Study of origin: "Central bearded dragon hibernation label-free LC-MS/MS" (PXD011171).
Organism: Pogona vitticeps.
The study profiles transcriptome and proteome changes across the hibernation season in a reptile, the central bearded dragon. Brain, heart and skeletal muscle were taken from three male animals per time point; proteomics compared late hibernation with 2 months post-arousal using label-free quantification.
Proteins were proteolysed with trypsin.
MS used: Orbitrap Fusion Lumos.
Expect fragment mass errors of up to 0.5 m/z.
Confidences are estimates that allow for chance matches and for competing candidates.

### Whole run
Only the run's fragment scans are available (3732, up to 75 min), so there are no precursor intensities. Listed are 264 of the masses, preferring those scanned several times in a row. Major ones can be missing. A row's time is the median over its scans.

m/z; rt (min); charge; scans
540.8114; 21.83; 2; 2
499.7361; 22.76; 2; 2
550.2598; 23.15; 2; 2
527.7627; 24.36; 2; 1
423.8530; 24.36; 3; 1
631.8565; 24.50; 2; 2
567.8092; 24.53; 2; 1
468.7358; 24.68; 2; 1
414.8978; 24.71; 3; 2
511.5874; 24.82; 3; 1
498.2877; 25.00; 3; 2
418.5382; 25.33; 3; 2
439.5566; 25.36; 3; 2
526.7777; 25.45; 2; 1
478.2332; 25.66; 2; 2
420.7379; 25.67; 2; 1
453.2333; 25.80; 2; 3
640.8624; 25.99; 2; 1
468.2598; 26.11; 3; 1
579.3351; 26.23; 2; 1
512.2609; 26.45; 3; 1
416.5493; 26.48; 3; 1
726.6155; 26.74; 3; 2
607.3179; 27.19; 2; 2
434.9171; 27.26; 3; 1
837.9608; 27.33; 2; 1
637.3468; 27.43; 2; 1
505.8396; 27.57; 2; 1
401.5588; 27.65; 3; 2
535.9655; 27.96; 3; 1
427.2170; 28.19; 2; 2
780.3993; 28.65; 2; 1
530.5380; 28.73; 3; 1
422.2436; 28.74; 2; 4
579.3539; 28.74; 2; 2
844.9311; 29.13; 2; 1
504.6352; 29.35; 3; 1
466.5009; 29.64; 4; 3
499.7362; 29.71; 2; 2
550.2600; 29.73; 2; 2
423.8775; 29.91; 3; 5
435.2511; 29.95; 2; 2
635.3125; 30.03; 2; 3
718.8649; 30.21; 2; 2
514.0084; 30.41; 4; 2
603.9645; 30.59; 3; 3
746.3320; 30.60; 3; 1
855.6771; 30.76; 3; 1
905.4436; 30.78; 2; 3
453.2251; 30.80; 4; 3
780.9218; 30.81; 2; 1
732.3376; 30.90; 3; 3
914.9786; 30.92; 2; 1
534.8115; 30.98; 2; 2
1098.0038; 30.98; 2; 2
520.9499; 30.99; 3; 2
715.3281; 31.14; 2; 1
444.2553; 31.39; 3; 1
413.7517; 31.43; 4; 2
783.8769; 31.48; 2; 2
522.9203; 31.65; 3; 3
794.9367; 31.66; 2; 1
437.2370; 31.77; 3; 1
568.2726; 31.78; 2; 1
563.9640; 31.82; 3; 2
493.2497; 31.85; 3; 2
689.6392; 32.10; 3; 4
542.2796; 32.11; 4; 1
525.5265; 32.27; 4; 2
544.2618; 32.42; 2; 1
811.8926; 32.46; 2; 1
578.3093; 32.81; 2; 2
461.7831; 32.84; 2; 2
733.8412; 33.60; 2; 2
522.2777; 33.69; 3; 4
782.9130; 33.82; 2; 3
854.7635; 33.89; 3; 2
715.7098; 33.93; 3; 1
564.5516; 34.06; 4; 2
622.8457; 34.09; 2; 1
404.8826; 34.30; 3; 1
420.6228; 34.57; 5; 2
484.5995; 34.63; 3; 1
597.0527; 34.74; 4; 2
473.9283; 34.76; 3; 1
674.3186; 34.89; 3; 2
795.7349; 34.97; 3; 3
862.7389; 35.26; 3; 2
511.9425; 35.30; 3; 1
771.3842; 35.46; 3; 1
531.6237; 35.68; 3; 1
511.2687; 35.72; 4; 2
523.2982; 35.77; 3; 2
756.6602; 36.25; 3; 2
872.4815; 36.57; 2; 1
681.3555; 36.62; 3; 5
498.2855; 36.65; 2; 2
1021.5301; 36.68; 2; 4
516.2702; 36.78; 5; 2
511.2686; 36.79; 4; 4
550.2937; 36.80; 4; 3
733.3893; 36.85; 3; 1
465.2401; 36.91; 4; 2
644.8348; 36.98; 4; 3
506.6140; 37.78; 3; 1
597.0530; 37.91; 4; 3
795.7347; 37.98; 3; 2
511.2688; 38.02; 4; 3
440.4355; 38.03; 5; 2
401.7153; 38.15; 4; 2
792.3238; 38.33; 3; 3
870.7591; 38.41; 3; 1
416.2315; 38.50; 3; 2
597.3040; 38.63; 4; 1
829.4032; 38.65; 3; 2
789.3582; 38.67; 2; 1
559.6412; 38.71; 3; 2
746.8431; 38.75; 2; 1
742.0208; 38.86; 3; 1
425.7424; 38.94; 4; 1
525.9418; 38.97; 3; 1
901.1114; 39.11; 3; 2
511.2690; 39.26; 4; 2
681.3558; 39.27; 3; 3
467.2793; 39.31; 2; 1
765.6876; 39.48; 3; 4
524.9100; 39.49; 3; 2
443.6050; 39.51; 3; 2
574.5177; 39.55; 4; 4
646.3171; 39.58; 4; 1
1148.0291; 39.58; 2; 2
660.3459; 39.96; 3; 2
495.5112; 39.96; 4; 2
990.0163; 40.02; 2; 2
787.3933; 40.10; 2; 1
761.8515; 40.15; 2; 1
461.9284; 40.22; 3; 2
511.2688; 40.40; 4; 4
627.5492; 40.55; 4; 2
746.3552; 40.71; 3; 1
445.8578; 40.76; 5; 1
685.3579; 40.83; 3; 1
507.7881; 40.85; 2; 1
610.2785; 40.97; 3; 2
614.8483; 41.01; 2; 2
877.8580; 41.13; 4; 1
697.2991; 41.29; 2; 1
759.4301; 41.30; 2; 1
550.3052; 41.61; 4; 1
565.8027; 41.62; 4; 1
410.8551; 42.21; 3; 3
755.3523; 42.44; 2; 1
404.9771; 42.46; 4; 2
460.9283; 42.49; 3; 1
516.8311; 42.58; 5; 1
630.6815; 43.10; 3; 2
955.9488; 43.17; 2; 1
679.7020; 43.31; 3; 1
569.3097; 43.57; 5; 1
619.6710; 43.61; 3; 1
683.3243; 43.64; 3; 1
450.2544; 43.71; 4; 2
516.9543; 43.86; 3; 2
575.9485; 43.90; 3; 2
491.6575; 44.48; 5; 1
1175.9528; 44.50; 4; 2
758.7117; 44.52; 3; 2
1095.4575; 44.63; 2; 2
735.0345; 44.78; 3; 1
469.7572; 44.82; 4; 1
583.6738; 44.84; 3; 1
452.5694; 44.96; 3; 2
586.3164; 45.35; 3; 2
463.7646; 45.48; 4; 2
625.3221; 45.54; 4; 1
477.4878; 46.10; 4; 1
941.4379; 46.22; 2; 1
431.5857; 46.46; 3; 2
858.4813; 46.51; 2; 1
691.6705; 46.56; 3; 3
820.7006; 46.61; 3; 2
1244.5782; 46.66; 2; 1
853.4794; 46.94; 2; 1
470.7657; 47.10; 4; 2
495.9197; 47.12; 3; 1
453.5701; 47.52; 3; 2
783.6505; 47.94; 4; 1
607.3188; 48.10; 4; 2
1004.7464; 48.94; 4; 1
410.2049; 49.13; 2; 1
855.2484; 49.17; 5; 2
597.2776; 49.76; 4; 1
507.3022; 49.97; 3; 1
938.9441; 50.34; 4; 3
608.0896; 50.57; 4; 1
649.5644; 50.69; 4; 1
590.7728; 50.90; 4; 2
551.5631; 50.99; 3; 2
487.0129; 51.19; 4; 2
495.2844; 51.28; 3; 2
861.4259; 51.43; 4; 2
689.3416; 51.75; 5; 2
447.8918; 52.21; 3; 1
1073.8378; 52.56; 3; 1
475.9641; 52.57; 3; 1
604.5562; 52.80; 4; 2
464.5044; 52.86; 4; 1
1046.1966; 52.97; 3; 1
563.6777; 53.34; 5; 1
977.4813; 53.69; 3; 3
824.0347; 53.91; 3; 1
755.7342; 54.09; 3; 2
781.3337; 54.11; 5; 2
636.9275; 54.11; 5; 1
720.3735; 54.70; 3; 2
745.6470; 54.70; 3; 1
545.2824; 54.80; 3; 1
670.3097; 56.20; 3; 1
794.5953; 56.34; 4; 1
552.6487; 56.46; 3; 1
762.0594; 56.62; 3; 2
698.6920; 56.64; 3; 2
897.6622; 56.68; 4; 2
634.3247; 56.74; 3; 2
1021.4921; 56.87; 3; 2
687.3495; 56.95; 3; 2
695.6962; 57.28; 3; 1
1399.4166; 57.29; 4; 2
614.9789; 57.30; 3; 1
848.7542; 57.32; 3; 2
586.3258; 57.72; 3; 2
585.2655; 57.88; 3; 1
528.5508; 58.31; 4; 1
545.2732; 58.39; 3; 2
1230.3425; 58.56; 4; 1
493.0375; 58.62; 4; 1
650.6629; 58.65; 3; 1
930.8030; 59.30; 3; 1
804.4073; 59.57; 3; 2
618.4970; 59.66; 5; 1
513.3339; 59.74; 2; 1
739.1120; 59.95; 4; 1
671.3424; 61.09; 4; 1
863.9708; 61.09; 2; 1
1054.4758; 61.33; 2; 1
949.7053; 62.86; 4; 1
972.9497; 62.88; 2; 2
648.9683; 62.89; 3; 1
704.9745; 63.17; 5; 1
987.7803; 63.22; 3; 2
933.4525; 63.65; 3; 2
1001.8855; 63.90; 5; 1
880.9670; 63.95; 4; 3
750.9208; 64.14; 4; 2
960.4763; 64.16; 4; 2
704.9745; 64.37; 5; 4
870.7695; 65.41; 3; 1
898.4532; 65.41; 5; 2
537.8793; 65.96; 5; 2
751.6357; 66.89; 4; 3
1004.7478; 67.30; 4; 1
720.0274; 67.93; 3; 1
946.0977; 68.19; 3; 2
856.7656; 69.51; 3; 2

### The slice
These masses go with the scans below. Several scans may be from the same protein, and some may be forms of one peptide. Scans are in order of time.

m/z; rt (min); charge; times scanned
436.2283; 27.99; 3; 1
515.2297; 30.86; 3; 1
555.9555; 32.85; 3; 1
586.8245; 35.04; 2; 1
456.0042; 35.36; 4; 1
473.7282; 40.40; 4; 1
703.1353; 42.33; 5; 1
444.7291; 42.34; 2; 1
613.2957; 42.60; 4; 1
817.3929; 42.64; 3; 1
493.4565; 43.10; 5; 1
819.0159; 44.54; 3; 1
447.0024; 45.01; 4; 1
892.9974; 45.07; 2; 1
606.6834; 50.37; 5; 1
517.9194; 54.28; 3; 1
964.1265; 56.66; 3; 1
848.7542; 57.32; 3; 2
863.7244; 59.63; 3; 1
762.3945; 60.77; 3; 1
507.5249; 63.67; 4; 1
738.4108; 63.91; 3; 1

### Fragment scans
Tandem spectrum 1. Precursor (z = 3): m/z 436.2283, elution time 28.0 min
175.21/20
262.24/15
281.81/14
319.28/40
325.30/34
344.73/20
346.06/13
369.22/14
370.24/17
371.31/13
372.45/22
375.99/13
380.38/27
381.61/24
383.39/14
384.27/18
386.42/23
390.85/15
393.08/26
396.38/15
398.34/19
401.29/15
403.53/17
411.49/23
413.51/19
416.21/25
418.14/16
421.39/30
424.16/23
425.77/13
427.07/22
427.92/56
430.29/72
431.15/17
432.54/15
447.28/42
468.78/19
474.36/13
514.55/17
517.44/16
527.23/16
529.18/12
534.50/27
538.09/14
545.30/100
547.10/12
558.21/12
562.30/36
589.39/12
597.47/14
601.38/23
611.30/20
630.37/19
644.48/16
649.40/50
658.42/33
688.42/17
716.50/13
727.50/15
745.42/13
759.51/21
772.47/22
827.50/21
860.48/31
Interpreted peaks: 175.21 (y(1)), 262.24 (y(2)), 319.28 (y(3)), 447.28 (y(4)), 562.30 (y(5)), 649.40 (y(6)), 325.30 (y(6)(2+)), 416.21 (b(4)), 545.30 (b(5)), 658.42 (b(6)), 745.42 (b(7)), 860.48 (b(8))
Rank 1: GRTTELSDKGSR (very high, 99%)

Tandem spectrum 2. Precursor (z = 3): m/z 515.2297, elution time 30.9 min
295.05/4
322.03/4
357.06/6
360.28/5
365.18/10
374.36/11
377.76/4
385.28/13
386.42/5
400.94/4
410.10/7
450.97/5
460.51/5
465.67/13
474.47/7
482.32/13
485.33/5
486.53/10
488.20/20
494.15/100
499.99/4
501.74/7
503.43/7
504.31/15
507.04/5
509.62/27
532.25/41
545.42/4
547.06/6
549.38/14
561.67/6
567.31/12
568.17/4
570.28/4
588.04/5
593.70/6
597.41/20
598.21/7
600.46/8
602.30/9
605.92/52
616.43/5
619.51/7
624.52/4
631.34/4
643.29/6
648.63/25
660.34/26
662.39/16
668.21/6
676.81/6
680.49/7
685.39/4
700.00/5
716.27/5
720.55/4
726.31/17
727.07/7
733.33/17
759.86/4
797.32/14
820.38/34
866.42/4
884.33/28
Interpreted peaks: nothing assigned
Rank 1: none found

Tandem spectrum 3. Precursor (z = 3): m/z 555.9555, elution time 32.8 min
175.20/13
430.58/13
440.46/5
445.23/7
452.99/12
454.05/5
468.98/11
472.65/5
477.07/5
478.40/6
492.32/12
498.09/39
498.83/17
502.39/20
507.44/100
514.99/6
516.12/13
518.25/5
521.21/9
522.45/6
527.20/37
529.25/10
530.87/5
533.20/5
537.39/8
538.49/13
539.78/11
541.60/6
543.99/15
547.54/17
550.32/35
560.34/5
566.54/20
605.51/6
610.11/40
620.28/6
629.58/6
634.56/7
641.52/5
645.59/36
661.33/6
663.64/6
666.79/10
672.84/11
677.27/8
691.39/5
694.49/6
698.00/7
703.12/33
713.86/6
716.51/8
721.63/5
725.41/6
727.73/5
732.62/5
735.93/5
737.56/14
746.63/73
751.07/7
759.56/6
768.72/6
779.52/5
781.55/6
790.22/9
Interpreted peaks: 560.34 (y(6)), 716.51 (y(7)), 452.99 (y(9)(2+)), 502.39 (y(10)(2+)), 566.54 (y(11)(2+)), 610.11 (y(12)(2+)), 645.59 (y(13)(2+)), 790.22 (y(16)(2+)), 527.20 (y(16)(3+)), 175.20 (y(1) or b(2)), 468.98 (y(14)(3+) or b(15)(3+)), 498.09 (y(15)(3+) or b(16)(3+)), 703.12 (y(14)(2+) or b(15)(2+)), 737.56 (b(16)-H2O(2+) or y(15)-H2O(2+)), 746.63 (y(15)(2+) or b(16)(2+)), 550.32 (prec-H2O(3+))
Rank 1: SSSDASKVTSRGAGLSR (very high, 99%)

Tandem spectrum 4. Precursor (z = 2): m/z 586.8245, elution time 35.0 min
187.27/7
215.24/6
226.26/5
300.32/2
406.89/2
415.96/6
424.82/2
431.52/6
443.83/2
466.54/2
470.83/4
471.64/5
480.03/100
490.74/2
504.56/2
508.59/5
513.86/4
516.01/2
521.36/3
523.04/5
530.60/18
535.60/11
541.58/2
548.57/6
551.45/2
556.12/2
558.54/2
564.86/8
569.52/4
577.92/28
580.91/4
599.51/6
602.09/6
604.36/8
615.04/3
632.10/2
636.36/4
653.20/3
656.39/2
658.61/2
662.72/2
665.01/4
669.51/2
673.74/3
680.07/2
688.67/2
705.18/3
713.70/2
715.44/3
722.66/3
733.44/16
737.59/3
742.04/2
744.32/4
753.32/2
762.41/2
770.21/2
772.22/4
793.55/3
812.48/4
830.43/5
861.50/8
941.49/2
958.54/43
Interpreted peaks: nothing assigned
Rank 1: no peptide assigned

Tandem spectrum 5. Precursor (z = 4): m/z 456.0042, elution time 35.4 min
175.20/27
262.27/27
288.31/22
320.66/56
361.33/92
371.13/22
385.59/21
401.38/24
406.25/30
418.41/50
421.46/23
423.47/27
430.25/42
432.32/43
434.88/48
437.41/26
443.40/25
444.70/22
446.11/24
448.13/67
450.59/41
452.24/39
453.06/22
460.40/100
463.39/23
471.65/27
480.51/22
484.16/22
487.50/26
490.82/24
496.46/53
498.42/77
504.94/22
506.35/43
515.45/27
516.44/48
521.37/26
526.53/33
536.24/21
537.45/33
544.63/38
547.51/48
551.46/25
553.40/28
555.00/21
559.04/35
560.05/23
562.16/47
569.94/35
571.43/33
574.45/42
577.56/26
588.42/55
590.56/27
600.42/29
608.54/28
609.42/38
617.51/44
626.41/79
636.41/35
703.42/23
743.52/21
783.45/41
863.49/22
Interpreted peaks: 175.20 (y(1)), 262.27 (y(2)), 361.33 (y(3)), 460.40 (y(4)), 588.42 (y(5)), 536.24 (y(9)(2+)), 863.49 (b(8)), 432.32 (b(8)(2+)), 496.46 (b(9)(2+)), 553.40 (b(10)(2+)), 617.51 (b(11)(2+)), 443.40 (y(4)-NH3), 423.47 (b(8)-H2O(2+)), 487.50 (b(9)-H2O(2+)), 608.54 (b(11)-H2O(2+))
Rank 1: KAFKSSTIQNQQVVSR (very high, 99%)

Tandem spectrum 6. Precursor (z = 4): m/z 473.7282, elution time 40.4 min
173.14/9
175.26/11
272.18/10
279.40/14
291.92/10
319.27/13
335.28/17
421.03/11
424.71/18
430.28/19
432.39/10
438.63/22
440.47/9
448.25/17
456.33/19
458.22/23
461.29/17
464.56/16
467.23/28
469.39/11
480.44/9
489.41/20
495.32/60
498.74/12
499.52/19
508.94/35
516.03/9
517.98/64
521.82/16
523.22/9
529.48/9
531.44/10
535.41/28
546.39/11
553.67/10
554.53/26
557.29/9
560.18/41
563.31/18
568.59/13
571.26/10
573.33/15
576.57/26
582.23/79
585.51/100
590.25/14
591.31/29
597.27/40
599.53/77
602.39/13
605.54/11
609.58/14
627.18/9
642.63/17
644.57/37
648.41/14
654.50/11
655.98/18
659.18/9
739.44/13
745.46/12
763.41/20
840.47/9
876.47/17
Interpreted peaks: 175.26 (y(1)), 335.28 (y(2)), 495.32 (y(3)), 582.23 (y(4)), 508.94 (y(8)(2+)), 585.51 (b(5)), 739.44 (b(7)), 876.47 (b(8)), 489.41 (b(9)(2+)), 517.98 (b(10)(2+)), 599.53 (b(11)(2+)), 655.98 (b(12)(2+)), 840.47 (y(6)-H2O), 654.50 (y(11)(2+) or a(6))
Rank 1: VSRELPGHTGYLSC[Carbamidomethyl]C[Carbamidomethyl]R (very high, 99%)

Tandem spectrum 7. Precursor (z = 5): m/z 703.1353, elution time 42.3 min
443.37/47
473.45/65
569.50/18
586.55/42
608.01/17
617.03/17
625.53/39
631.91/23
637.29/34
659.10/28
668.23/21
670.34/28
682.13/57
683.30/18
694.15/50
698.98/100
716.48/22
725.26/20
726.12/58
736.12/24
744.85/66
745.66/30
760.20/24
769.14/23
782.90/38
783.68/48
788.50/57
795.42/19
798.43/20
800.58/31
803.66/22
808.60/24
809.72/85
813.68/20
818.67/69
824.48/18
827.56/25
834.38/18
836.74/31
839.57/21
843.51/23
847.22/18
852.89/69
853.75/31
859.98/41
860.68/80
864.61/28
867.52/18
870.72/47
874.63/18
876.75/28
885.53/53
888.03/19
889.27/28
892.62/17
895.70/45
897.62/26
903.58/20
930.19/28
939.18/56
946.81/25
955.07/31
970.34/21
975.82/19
Interpreted peaks: 473.45 (y(4)), 586.55 (y(5)), 788.50 (y(7)), 885.53 (y(8)), 659.10 (y(12)(2+)), 859.98 (y(16)(2+)), 895.70 (y(17)(2+)), 939.18 (y(18)(2+)), 824.48 (b(7)), 625.53 (b(11)(2+)), 682.13 (b(12)(2+)), 818.67 (b(15)(2+)), 897.62 (b(17)(2+)), 867.52 (y(8)-H2O)
Rank 1: VSPC[Carbamidomethyl]HSRQPSIISDASATEGDRSSTPSDINSPR (very high, 99%)

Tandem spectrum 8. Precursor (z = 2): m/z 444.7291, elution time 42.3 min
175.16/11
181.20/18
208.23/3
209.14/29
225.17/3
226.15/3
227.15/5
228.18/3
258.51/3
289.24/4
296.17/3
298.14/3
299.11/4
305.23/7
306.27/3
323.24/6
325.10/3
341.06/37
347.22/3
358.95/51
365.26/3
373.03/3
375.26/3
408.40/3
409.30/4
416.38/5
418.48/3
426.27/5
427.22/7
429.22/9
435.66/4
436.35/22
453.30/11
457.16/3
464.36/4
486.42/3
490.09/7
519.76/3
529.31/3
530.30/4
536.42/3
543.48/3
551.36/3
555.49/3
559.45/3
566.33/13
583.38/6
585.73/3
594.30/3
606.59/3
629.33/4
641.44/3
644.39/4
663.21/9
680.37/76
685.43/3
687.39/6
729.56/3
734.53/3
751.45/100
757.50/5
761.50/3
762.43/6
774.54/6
Interpreted peaks: 175.16 (y(1)), 453.30 (y(3)), 566.33 (y(4)), 680.37 (y(5)), 341.06 (y(5)(2+)), 751.45 (y(6)), 209.14 (b(2)), 323.24 (b(3)), 583.38 (b(5)), 305.23 (b(3)-H2O), 181.20 (a(2))
Rank 1: HANIFMR (very high, 99%)

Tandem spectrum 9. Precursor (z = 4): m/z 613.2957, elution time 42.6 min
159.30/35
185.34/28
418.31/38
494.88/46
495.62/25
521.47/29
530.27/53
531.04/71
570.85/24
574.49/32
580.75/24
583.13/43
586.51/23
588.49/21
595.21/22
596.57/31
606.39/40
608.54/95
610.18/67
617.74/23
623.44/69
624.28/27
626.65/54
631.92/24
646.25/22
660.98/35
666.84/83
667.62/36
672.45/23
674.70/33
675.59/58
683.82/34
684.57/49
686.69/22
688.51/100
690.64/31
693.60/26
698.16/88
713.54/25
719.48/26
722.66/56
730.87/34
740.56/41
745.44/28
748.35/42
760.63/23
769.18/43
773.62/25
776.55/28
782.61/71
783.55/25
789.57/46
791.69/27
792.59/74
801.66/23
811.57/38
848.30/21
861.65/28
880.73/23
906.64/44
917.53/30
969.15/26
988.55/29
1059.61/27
Interpreted peaks: 688.51 (y(6)), 789.57 (y(7)), 917.53 (y(8)), 988.55 (y(9)), 494.88 (y(9)(2+)), 1059.61 (y(10)), 623.44 (y(11)(2+)), 666.84 (y(12)(2+)), 730.87 (y(13)(2+)), 861.65 (y(15)(2+)), 969.15 (y(18)(2+)), 159.30 (imm. W)
Rank 1: IAVTESGATC[Carbamidomethyl]QSWAAQTPHAHAR (very high, 99%)

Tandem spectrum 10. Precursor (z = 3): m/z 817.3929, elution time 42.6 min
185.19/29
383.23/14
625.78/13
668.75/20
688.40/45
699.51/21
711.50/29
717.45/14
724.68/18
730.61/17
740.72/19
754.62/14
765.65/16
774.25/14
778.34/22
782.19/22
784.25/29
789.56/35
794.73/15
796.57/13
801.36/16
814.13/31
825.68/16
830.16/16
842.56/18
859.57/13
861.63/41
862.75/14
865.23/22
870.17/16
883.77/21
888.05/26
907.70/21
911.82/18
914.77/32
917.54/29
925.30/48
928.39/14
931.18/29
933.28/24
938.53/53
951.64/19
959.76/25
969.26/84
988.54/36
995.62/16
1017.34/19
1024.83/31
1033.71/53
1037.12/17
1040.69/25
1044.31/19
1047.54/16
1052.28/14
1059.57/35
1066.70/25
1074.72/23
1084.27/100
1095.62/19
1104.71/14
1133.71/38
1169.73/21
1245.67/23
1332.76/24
The same neutral mass as scan 9, in a different charge state and at about the same time. Recurring here: scan 9's y(6), y(7), y(8), y(9), y(10), y(15)(2+) and y(18)(2+).
Interpreted peaks: 383.23 (y(3)), 688.40 (y(6)), 789.56 (y(7)), 917.54 (y(8)), 988.54 (y(9)), 1059.57 (y(10)), 1245.67 (y(11)), 1332.76 (y(12)), 861.63 (y(15)(2+)), 925.30 (y(17)(2+)), 969.26 (y(18)(2+)), 1033.71 (y(19)(2+)), 1084.27 (y(20)(2+)), 1133.71 (y(21)(2+)), 185.19 (b(2)), 888.05 (y(16)-H2O(2+)), 711.50 (b(8)-H2O)
Rank 1: IAVTESGATC[Carbamidomethyl]QSWAAQTPHAHAR (very high, 99%)

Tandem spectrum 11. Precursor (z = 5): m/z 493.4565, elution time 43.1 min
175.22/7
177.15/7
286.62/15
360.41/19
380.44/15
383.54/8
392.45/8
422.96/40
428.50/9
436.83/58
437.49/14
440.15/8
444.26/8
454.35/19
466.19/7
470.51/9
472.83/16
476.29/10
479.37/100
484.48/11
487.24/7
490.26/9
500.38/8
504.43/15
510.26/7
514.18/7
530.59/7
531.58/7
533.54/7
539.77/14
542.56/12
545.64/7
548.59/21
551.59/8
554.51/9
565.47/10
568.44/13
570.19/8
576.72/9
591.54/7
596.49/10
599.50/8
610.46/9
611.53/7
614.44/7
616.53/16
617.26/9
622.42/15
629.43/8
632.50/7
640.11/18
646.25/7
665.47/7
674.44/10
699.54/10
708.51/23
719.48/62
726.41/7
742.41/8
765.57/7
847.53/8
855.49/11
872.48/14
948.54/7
Interpreted peaks: 175.22 (y(1)), 437.49 (y(3)), 565.47 (y(4)), 622.42 (y(5)), 719.48 (y(6)), 360.41 (y(6)(2+)), 847.53 (y(7)), 948.54 (y(8)), 596.49 (y(10)(2+)), 640.11 (y(11)(2+)), 708.51 (y(12)(2+)), 472.83 (y(12)(3+)), 548.59 (y(14)(3+)), 616.53 (y(16)(3+)), 454.35 (b(5)), 617.26 (b(6)), 674.44 (b(7)), 490.26 (prec-H2O(5+))
Rank 1: KGPNGYGFNLHSDKTKPGQYVR (very high, 99%)

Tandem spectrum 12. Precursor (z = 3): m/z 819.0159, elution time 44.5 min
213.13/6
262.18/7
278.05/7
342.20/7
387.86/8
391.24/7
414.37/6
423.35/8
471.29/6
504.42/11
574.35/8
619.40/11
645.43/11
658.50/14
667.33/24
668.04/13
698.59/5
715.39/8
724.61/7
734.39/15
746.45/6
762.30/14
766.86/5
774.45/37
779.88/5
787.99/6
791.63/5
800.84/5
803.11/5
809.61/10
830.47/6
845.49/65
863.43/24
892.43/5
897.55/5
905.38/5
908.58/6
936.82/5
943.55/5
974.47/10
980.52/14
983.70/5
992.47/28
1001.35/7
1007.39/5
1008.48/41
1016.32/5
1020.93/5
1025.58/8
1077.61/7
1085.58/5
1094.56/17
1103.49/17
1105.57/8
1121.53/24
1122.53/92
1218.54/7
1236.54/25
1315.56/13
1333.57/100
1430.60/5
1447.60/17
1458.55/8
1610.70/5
Interpreted peaks: 262.18 (y(2)), 391.24 (y(3)), 504.42 (y(4)), 619.40 (y(5)), 734.39 (y(6)), 863.43 (y(7)), 992.47 (y(8)), 1121.53 (y(9)), 1236.54 (y(10)), 1333.57 (y(11)), 667.33 (y(11)(2+)), 1447.60 (y(12)), 724.61 (y(12)(2+)), 1610.70 (y(13)), 414.37 (b(4)), 574.35 (b(5)), 645.43 (b(6)), 774.45 (b(7)), 387.86 (b(7)(2+)), 845.49 (b(8)), 1008.48 (b(9)), 1122.53 (b(10)), 668.04 (b(12)(2+)), 974.47 (y(8)-H2O), 1103.49 (y(9)-H2O), 1218.54 (y(10)-H2O), 1315.56 (y(11)-H2O), 658.50 (y(11)-H2O(2+)), 1430.60 (y(12)-NH3), 715.39 (y(12)-H2O(2+)), 787.99 (b(14)-H2O(2+)), 746.45 (a(7)), 980.52 (a(9)), 1094.56 (a(10))
Rank 1: RASVC[Carbamidomethyl]AEAYNPDEEEDDIESR (very high, 99%)

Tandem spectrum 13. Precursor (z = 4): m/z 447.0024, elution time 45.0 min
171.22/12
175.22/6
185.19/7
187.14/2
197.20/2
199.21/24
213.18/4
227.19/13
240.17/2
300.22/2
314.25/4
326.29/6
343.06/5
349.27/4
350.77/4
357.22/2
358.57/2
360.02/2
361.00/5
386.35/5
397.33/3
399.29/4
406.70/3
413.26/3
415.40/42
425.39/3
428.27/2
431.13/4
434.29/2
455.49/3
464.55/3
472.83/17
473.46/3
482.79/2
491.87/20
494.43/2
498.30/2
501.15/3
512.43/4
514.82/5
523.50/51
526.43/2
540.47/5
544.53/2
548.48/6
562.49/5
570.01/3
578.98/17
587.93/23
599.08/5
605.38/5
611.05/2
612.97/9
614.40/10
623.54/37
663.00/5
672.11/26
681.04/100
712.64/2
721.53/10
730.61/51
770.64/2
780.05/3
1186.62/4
Interpreted peaks: 175.22 (y(1)), 544.53 (y(4)), 415.40 (y(6)(2+)), 472.83 (y(7)(2+)), 523.50 (y(8)(2+)), 587.93 (y(9)(2+)), 623.54 (y(10)(2+)), 681.04 (y(11)(2+)), 730.61 (y(12)(2+)), 780.05 (y(13)(2+)), 227.19 (b(2)), 326.29 (b(3)), 425.39 (b(4)), 540.47 (b(5)), 526.43 (y(4)-H2O), 578.98 (y(9)-H2O(2+)), 614.40 (y(10)-H2O(2+)), 672.11 (y(11)-H2O(2+)), 721.53 (y(12)-H2O(2+)), 199.21 (a(2))
Rank 1: LLVVDAETDERLQKR (very high, 99%)

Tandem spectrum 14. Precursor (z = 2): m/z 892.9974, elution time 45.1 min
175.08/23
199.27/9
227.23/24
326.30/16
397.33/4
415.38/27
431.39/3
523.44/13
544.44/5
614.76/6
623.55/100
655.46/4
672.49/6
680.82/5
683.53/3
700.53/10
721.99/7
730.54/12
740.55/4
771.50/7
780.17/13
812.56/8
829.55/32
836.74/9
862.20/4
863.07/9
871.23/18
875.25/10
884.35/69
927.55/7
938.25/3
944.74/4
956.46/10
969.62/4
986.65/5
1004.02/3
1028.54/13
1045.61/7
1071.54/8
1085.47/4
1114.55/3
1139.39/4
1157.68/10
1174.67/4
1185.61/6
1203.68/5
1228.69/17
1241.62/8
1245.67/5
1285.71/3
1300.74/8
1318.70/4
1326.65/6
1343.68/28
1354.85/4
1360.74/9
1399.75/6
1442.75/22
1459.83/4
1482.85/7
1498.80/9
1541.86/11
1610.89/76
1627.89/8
The same neutral mass as scan 13, in a different charge state and at about the same time. Recurring here: scan 13's b(3), y(1), y(4), y(8)(2+), y(10)(2+), y(11)(2+), y(12)(2+) and y(13)(2+).
Interpreted peaks: 175.08 (y(1)), 431.39 (y(3)), 544.44 (y(4)), 700.53 (y(5)), 829.55 (y(6)), 1045.61 (y(8)), 523.44 (y(8)(2+)), 1174.67 (y(9)), 1245.67 (y(10)), 623.55 (y(10)(2+)), 1360.74 (y(11)), 680.82 (y(11)(2+)), 1459.83 (y(12)), 730.54 (y(12)(2+)), 780.17 (y(13)(2+)), 836.74 (y(14)(2+)), 227.23 (b(2)), 326.30 (b(3)), 740.55 (b(7)), 956.46 (b(9)), 1085.47 (b(10)), 1241.62 (b(11)), 1354.85 (b(12)), 1482.85 (b(13)), 1610.89 (b(14)), 683.53 (y(5)-NH3), 812.56 (y(6)-NH3), 927.55 (y(7)-NH3), 1028.54 (y(8)-NH3), 1157.68 (y(9)-NH3), 1228.69 (y(10)-NH3), 1343.68 (y(11)-NH3), 1442.75 (y(12)-NH3), 1541.86 (y(13)-NH3), 199.27 (a(2)), 397.33 (a(4)), 884.35 (prec-H2O(2+))
Rank 1: LLVVDAETDERLQKR (very high, 99%)

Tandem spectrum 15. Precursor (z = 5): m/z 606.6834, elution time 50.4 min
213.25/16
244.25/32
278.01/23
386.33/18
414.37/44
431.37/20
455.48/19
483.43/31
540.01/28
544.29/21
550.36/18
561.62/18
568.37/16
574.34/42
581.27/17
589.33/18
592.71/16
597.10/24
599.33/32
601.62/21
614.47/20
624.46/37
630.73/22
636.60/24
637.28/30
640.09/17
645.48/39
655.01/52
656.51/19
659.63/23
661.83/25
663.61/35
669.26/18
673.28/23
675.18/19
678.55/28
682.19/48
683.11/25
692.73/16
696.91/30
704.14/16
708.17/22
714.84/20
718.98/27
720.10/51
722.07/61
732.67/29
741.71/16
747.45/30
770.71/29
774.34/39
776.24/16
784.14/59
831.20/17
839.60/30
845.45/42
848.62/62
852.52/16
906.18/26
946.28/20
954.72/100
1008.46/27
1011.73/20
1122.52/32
Against scan 12, this peptide measures about 574.35 Da heavier. Shared peaks include scan 12's b(4), b(5), b(6), b(7), b(8), b(9) and b(10). Shifted by that mass, divided by the ion's charge: that scan's y(11)(2+) to 954.72 (y(16)(2+) here), y(12)(2+) to 1011.73 (y(17)(2+) here).
Interpreted peaks: 244.25 (y(2)), 483.43 (y(8)(2+)), 540.01 (y(9)(2+)), 655.01 (y(11)(2+)), 784.14 (y(13)(2+)), 848.62 (y(14)(2+)), 906.18 (y(15)(2+)), 954.72 (y(16)(2+)), 1011.73 (y(17)(2+)), 414.37 (b(4)), 574.34 (b(5)), 645.48 (b(6)), 774.34 (b(7)), 845.45 (b(8)), 1008.46 (b(9)), 1122.52 (b(10)), 732.67 (b(13)(2+)), 839.60 (y(14)-H2O(2+)), 852.52 (b(15)-H2O(2+)), 386.33 (a(4))
Rank 1: RASVC[Carbamidomethyl]AEAYNPDEEEDDIESRVIHPK (very high, 99%)

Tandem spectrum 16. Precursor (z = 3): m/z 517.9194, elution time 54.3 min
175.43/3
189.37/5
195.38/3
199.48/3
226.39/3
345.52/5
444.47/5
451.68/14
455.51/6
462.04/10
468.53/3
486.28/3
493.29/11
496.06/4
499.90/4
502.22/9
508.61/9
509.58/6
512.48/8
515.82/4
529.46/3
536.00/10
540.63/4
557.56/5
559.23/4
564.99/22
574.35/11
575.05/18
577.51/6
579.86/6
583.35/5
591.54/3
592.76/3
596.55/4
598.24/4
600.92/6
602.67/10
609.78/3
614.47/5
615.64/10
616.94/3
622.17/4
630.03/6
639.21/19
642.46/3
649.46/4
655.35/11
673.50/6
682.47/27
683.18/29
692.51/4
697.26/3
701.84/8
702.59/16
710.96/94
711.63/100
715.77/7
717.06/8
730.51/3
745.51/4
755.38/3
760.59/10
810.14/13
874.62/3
Interpreted peaks: 614.47 (y(6)), 745.51 (y(7)), 451.68 (y(8)(2+)), 508.61 (y(9)(2+)), 574.35 (y(10)(2+)), 639.21 (y(11)(2+)), 682.47 (y(12)(2+)), 710.96 (y(13)(2+)), 536.00 (b(5)), 701.84 (y(13)-H2O(2+))
Rank 1: MGSEMDRMGLVLGR (very high, 99%)

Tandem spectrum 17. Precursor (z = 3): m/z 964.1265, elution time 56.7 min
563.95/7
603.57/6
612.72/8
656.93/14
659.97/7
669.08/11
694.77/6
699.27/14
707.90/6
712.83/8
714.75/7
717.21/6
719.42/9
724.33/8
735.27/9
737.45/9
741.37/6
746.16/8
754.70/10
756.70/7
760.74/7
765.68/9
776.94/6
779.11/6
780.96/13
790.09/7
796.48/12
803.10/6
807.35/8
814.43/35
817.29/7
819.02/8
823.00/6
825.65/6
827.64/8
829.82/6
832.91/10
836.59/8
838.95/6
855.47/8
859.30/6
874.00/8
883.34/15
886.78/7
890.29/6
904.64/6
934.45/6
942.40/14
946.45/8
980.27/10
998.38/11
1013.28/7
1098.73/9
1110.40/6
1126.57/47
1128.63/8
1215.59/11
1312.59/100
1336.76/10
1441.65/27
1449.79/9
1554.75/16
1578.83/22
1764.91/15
Interpreted peaks: 942.40 (y(7)), 1128.63 (y(8)), 1215.59 (y(9)), 1312.59 (y(10)), 656.93 (y(10)(2+)), 1441.65 (y(11)), 1554.75 (y(12)), 1764.91 (y(14)), 699.27 (b(6)), 814.43 (b(7)), 998.38 (b(9)), 1126.57 (b(10)), 563.95 (b(10)(2+)), 1336.76 (b(12)), 669.08 (b(12)(2+)), 1449.79 (b(13)), 1578.83 (b(14)), 790.09 (b(14)(2+)), 659.97 (b(12)-H2O(2+)), 780.96 (b(14)-H2O(2+)), 796.48 (b(7)-H2O or y(6)-NH3)
Rank 1: IRDQADDPSQPLLEPSWESYYQPR (high, 90%)

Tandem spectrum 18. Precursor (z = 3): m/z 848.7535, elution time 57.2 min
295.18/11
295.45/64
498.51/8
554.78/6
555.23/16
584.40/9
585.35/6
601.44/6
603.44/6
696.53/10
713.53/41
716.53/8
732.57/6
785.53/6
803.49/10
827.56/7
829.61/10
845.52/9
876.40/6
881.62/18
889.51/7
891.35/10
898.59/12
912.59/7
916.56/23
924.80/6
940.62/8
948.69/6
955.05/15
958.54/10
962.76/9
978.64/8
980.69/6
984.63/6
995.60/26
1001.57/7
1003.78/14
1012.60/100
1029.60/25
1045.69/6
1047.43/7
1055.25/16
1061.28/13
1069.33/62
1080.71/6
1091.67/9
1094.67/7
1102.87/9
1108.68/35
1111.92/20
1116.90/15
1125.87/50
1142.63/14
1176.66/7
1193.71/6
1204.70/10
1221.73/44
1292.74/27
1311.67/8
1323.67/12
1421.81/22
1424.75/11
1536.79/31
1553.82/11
Interpreted peaks: 295.18 (y(2)), 1323.67 (y(11)), 916.56 (y(16)(2+)), 584.40 (b(6)), 713.53 (b(7)), 995.60 (b(10)), 498.51 (b(10)(2+)), 1108.68 (b(11)), 555.23 (b(11)(2+)), 1221.73 (b(12)), 1292.74 (b(13)), 1421.81 (b(14)), 1536.79 (b(15)), 955.05 (b(18)(2+)), 1012.60 (b(19)(2+)), 1069.33 (b(20)(2+)), 1125.87 (b(21)(2+)), 978.64 (b(10)-NH3), 1204.70 (b(12)-NH3), 1003.78 (b(19)-H2O(2+)), 1116.90 (b(21)-H2O(2+)), 881.62 (b(9) or b(17)-H2O(2+))
Rank 1: KAAGQQEPANLLAEDKDEDLLFE (very high, 99%)

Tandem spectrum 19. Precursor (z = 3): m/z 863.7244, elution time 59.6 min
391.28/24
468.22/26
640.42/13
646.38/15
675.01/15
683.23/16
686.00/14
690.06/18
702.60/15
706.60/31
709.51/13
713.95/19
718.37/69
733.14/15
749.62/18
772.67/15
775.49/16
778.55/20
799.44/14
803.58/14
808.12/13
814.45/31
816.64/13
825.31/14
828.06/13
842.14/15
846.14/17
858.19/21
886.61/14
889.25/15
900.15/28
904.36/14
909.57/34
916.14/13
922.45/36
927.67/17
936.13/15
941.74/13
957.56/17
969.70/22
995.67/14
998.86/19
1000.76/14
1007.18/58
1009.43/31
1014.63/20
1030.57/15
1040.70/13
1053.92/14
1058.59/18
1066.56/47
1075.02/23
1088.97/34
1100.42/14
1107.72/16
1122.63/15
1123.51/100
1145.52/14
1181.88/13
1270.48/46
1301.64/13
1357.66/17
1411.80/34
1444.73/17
Interpreted peaks: 391.28 (y(3)), 718.37 (y(6)), 922.45 (y(8)), 1009.43 (y(9)), 1066.56 (y(10)), 1123.51 (y(11)), 1270.48 (y(12)), 1357.66 (y(13)), 1444.73 (y(14)), 814.45 (b(8)), 1058.59 (b(10)), 1145.52 (b(11)), 713.95 (y(14)-H2O(2+)), 1301.64 (b(13)-H2O), 927.67 (b(19)-H2O(2+)), 1030.57 (a(10))
Rank 1: MSKPPASDPFSSSFGGSGFPDDPFK (high, 90%)

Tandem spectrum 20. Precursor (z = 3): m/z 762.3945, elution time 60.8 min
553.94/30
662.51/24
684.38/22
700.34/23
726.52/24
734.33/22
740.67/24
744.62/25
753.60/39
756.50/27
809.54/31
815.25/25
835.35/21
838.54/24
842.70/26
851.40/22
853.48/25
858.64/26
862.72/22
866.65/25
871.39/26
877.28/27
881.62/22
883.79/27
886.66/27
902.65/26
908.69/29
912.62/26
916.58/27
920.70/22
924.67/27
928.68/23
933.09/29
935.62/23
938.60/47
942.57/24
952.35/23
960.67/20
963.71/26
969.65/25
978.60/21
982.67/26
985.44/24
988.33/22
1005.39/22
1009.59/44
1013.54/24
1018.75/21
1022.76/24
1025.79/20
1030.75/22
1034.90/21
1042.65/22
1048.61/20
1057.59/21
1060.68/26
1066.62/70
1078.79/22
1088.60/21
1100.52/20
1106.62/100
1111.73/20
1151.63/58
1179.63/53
Interpreted peaks: 662.51 (y(5)), 938.60 (y(7)), 1106.62 (y(9)), 1066.62 (b(12)), 1179.63 (b(13)), 912.62 (b(19)(2+)), 1088.60 (y(9)-H2O), 1048.61 (b(12)-H2O), 809.54 (y(6) or b(9)), 1009.59 (y(8) or b(11))
Rank 1: AGGPGLERAEAGIPAEFSIWTR (high, 90%)

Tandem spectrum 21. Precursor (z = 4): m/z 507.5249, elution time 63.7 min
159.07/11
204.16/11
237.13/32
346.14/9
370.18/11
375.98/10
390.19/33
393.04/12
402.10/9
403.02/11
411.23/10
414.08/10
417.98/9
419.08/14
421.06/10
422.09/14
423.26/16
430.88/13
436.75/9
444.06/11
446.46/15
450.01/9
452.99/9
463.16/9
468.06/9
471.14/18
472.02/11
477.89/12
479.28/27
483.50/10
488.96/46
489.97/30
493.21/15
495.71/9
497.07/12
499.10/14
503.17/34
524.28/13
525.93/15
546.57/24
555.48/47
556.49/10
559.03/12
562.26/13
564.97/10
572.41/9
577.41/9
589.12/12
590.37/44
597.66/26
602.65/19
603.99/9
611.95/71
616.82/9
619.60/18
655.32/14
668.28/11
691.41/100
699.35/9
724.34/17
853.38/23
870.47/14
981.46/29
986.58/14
Interpreted peaks: 204.16 (y(2)), 390.19 (y(3)), 590.37 (y(5)), 691.41 (y(6)), 346.14 (y(6)(2+)), 237.13 (b(2)), 423.26 (b(3)), 524.28 (b(4)), 724.34 (b(6)), 853.38 (b(7)), 981.46 (b(8)), 555.48 (b(9)(2+)), 611.95 (b(10)(2+)), 668.28 (b(11)(2+)), 159.07 (imm. W)
Rank 1: VHWTAEEKQLITSLWGK selected as M+1 (very high, 99%)

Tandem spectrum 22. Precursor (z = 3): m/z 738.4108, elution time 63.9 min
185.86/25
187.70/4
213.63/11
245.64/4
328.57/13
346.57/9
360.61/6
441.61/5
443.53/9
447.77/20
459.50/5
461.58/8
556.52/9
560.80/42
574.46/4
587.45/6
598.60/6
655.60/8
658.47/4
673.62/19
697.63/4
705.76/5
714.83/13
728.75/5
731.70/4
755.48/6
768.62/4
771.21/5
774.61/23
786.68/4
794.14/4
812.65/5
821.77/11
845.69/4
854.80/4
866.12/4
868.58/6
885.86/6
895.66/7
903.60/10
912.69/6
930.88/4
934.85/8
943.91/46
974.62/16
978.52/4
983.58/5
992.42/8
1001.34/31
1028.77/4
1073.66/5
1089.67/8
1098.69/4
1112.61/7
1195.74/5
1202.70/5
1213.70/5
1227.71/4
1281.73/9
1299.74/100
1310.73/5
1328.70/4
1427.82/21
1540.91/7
Interpreted peaks: 560.80 (y(5)), 774.61 (y(7)), 903.60 (y(8)), 974.62 (y(9)), 1089.67 (y(10)), 1202.70 (y(11)), 1299.74 (y(12)), 1427.82 (y(13)), 714.83 (y(13)(2+)), 821.77 (y(15)(2+)), 943.91 (y(17)(2+)), 1001.34 (y(18)(2+)), 786.68 (b(7)), 1310.73 (b(12)), 1281.73 (y(12)-H2O), 812.65 (y(15)-H2O(2+)), 934.85 (y(17)-H2O(2+)), 992.42 (y(18)-H2O(2+)), 768.62 (b(7)-H2O), 673.62 (y(6) or b(6))
Rank 1: VIDPFTIKPLDAETIISNAR (very high, 99%)

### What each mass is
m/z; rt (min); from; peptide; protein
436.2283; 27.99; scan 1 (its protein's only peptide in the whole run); GRTTELSDKGSR; ZC3H13 (rests on one peptide)
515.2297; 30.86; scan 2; not assigned; -
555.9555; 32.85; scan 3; SSSDASKVTSRGAGLSR; FLNB
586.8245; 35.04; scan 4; not assigned; -
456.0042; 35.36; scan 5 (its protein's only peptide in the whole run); KAFKSSTIQNQQVVSR; Wiskott-Aldrich syndrome protein family member (A0ABM5EVC0) (rests on one peptide)
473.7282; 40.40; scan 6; VSRELPGHTGYLSC[Carbamidomethyl]C[Carbamidomethyl]R; GNB4
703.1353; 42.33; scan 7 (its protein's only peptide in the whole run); VSPC[Carbamidomethyl]HSRQPSIISDASATEGDRSSTPSDINSPR; KAZN (rests on one peptide)
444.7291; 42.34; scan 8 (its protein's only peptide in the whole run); HANIFMR; MGP (rests on one peptide)
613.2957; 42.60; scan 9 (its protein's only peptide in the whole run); IAVTESGATC[Carbamidomethyl]QSWAAQTPHAHAR; Plasminogen (A0ABM5FZ67) (rests on one peptide)
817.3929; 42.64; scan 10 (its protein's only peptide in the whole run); IAVTESGATC[Carbamidomethyl]QSWAAQTPHAHAR; Plasminogen (A0ABM5FZ67) (rests on one peptide)
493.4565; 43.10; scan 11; KGPNGYGFNLHSDKTKPGQYVR; NHERF1
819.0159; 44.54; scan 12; RASVC[Carbamidomethyl]AEAYNPDEEEDDIESR; PRKAR2B
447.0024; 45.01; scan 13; LLVVDAETDERLQKR; NHERF1
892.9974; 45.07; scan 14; LLVVDAETDERLQKR; NHERF1
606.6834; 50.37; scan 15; RASVC[Carbamidomethyl]AEAYNPDEEEDDIESRVIHPK; PRKAR2B
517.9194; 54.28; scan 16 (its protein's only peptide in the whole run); MGSEMDRMGLVLGR; HNRNPM (rests on one peptide)
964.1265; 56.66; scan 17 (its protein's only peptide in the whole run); IRDQADDPSQPLLEPSWESYYQPR; ABHD16A (rests on one peptide)
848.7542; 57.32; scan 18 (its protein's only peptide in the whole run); KAAGQQEPANLLAEDKDEDLLFE; ATP6V1D (rests on one peptide)
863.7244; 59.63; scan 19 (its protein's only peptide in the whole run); MSKPPASDPFSSSFGGSGFPDDPFK; EPS15L1 (rests on one peptide)
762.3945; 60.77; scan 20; AGGPGLERAEAGIPAEFSIWTR; FLNB
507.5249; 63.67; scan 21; VHWTAEEKQLITSLWGK selected as M+1; Hemoglobin subunit beta-1-like (A0A6J0TGC1) (or a close relative)
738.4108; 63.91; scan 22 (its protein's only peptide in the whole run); VIDPFTIKPLDAETIISNAR; TKTL1 (rests on one peptide)

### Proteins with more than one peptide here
- Scans 3 and 20: 2 peptides of Filamin-B isoform X1 (FLNB, A0A6J0U485). These scans cover residues 2285-2306 and 2595-2611 of its 2689 residues.
- Scans 11, 13 and 14: 2 peptides of Na(+)/H(+) exchange regulatory cofactor NHE-RF (NHERF1, A0A6J0UPH4). These scans cover residues 89-103 and 181-202 of its 376 residues.
- Scans 12 and 15: 2 peptides of cAMP-dependent protein kinase type II-beta regulatory subunit (PRKAR2B, A0A6J0V755). These scans cover residues 146-171 of its 452 residues.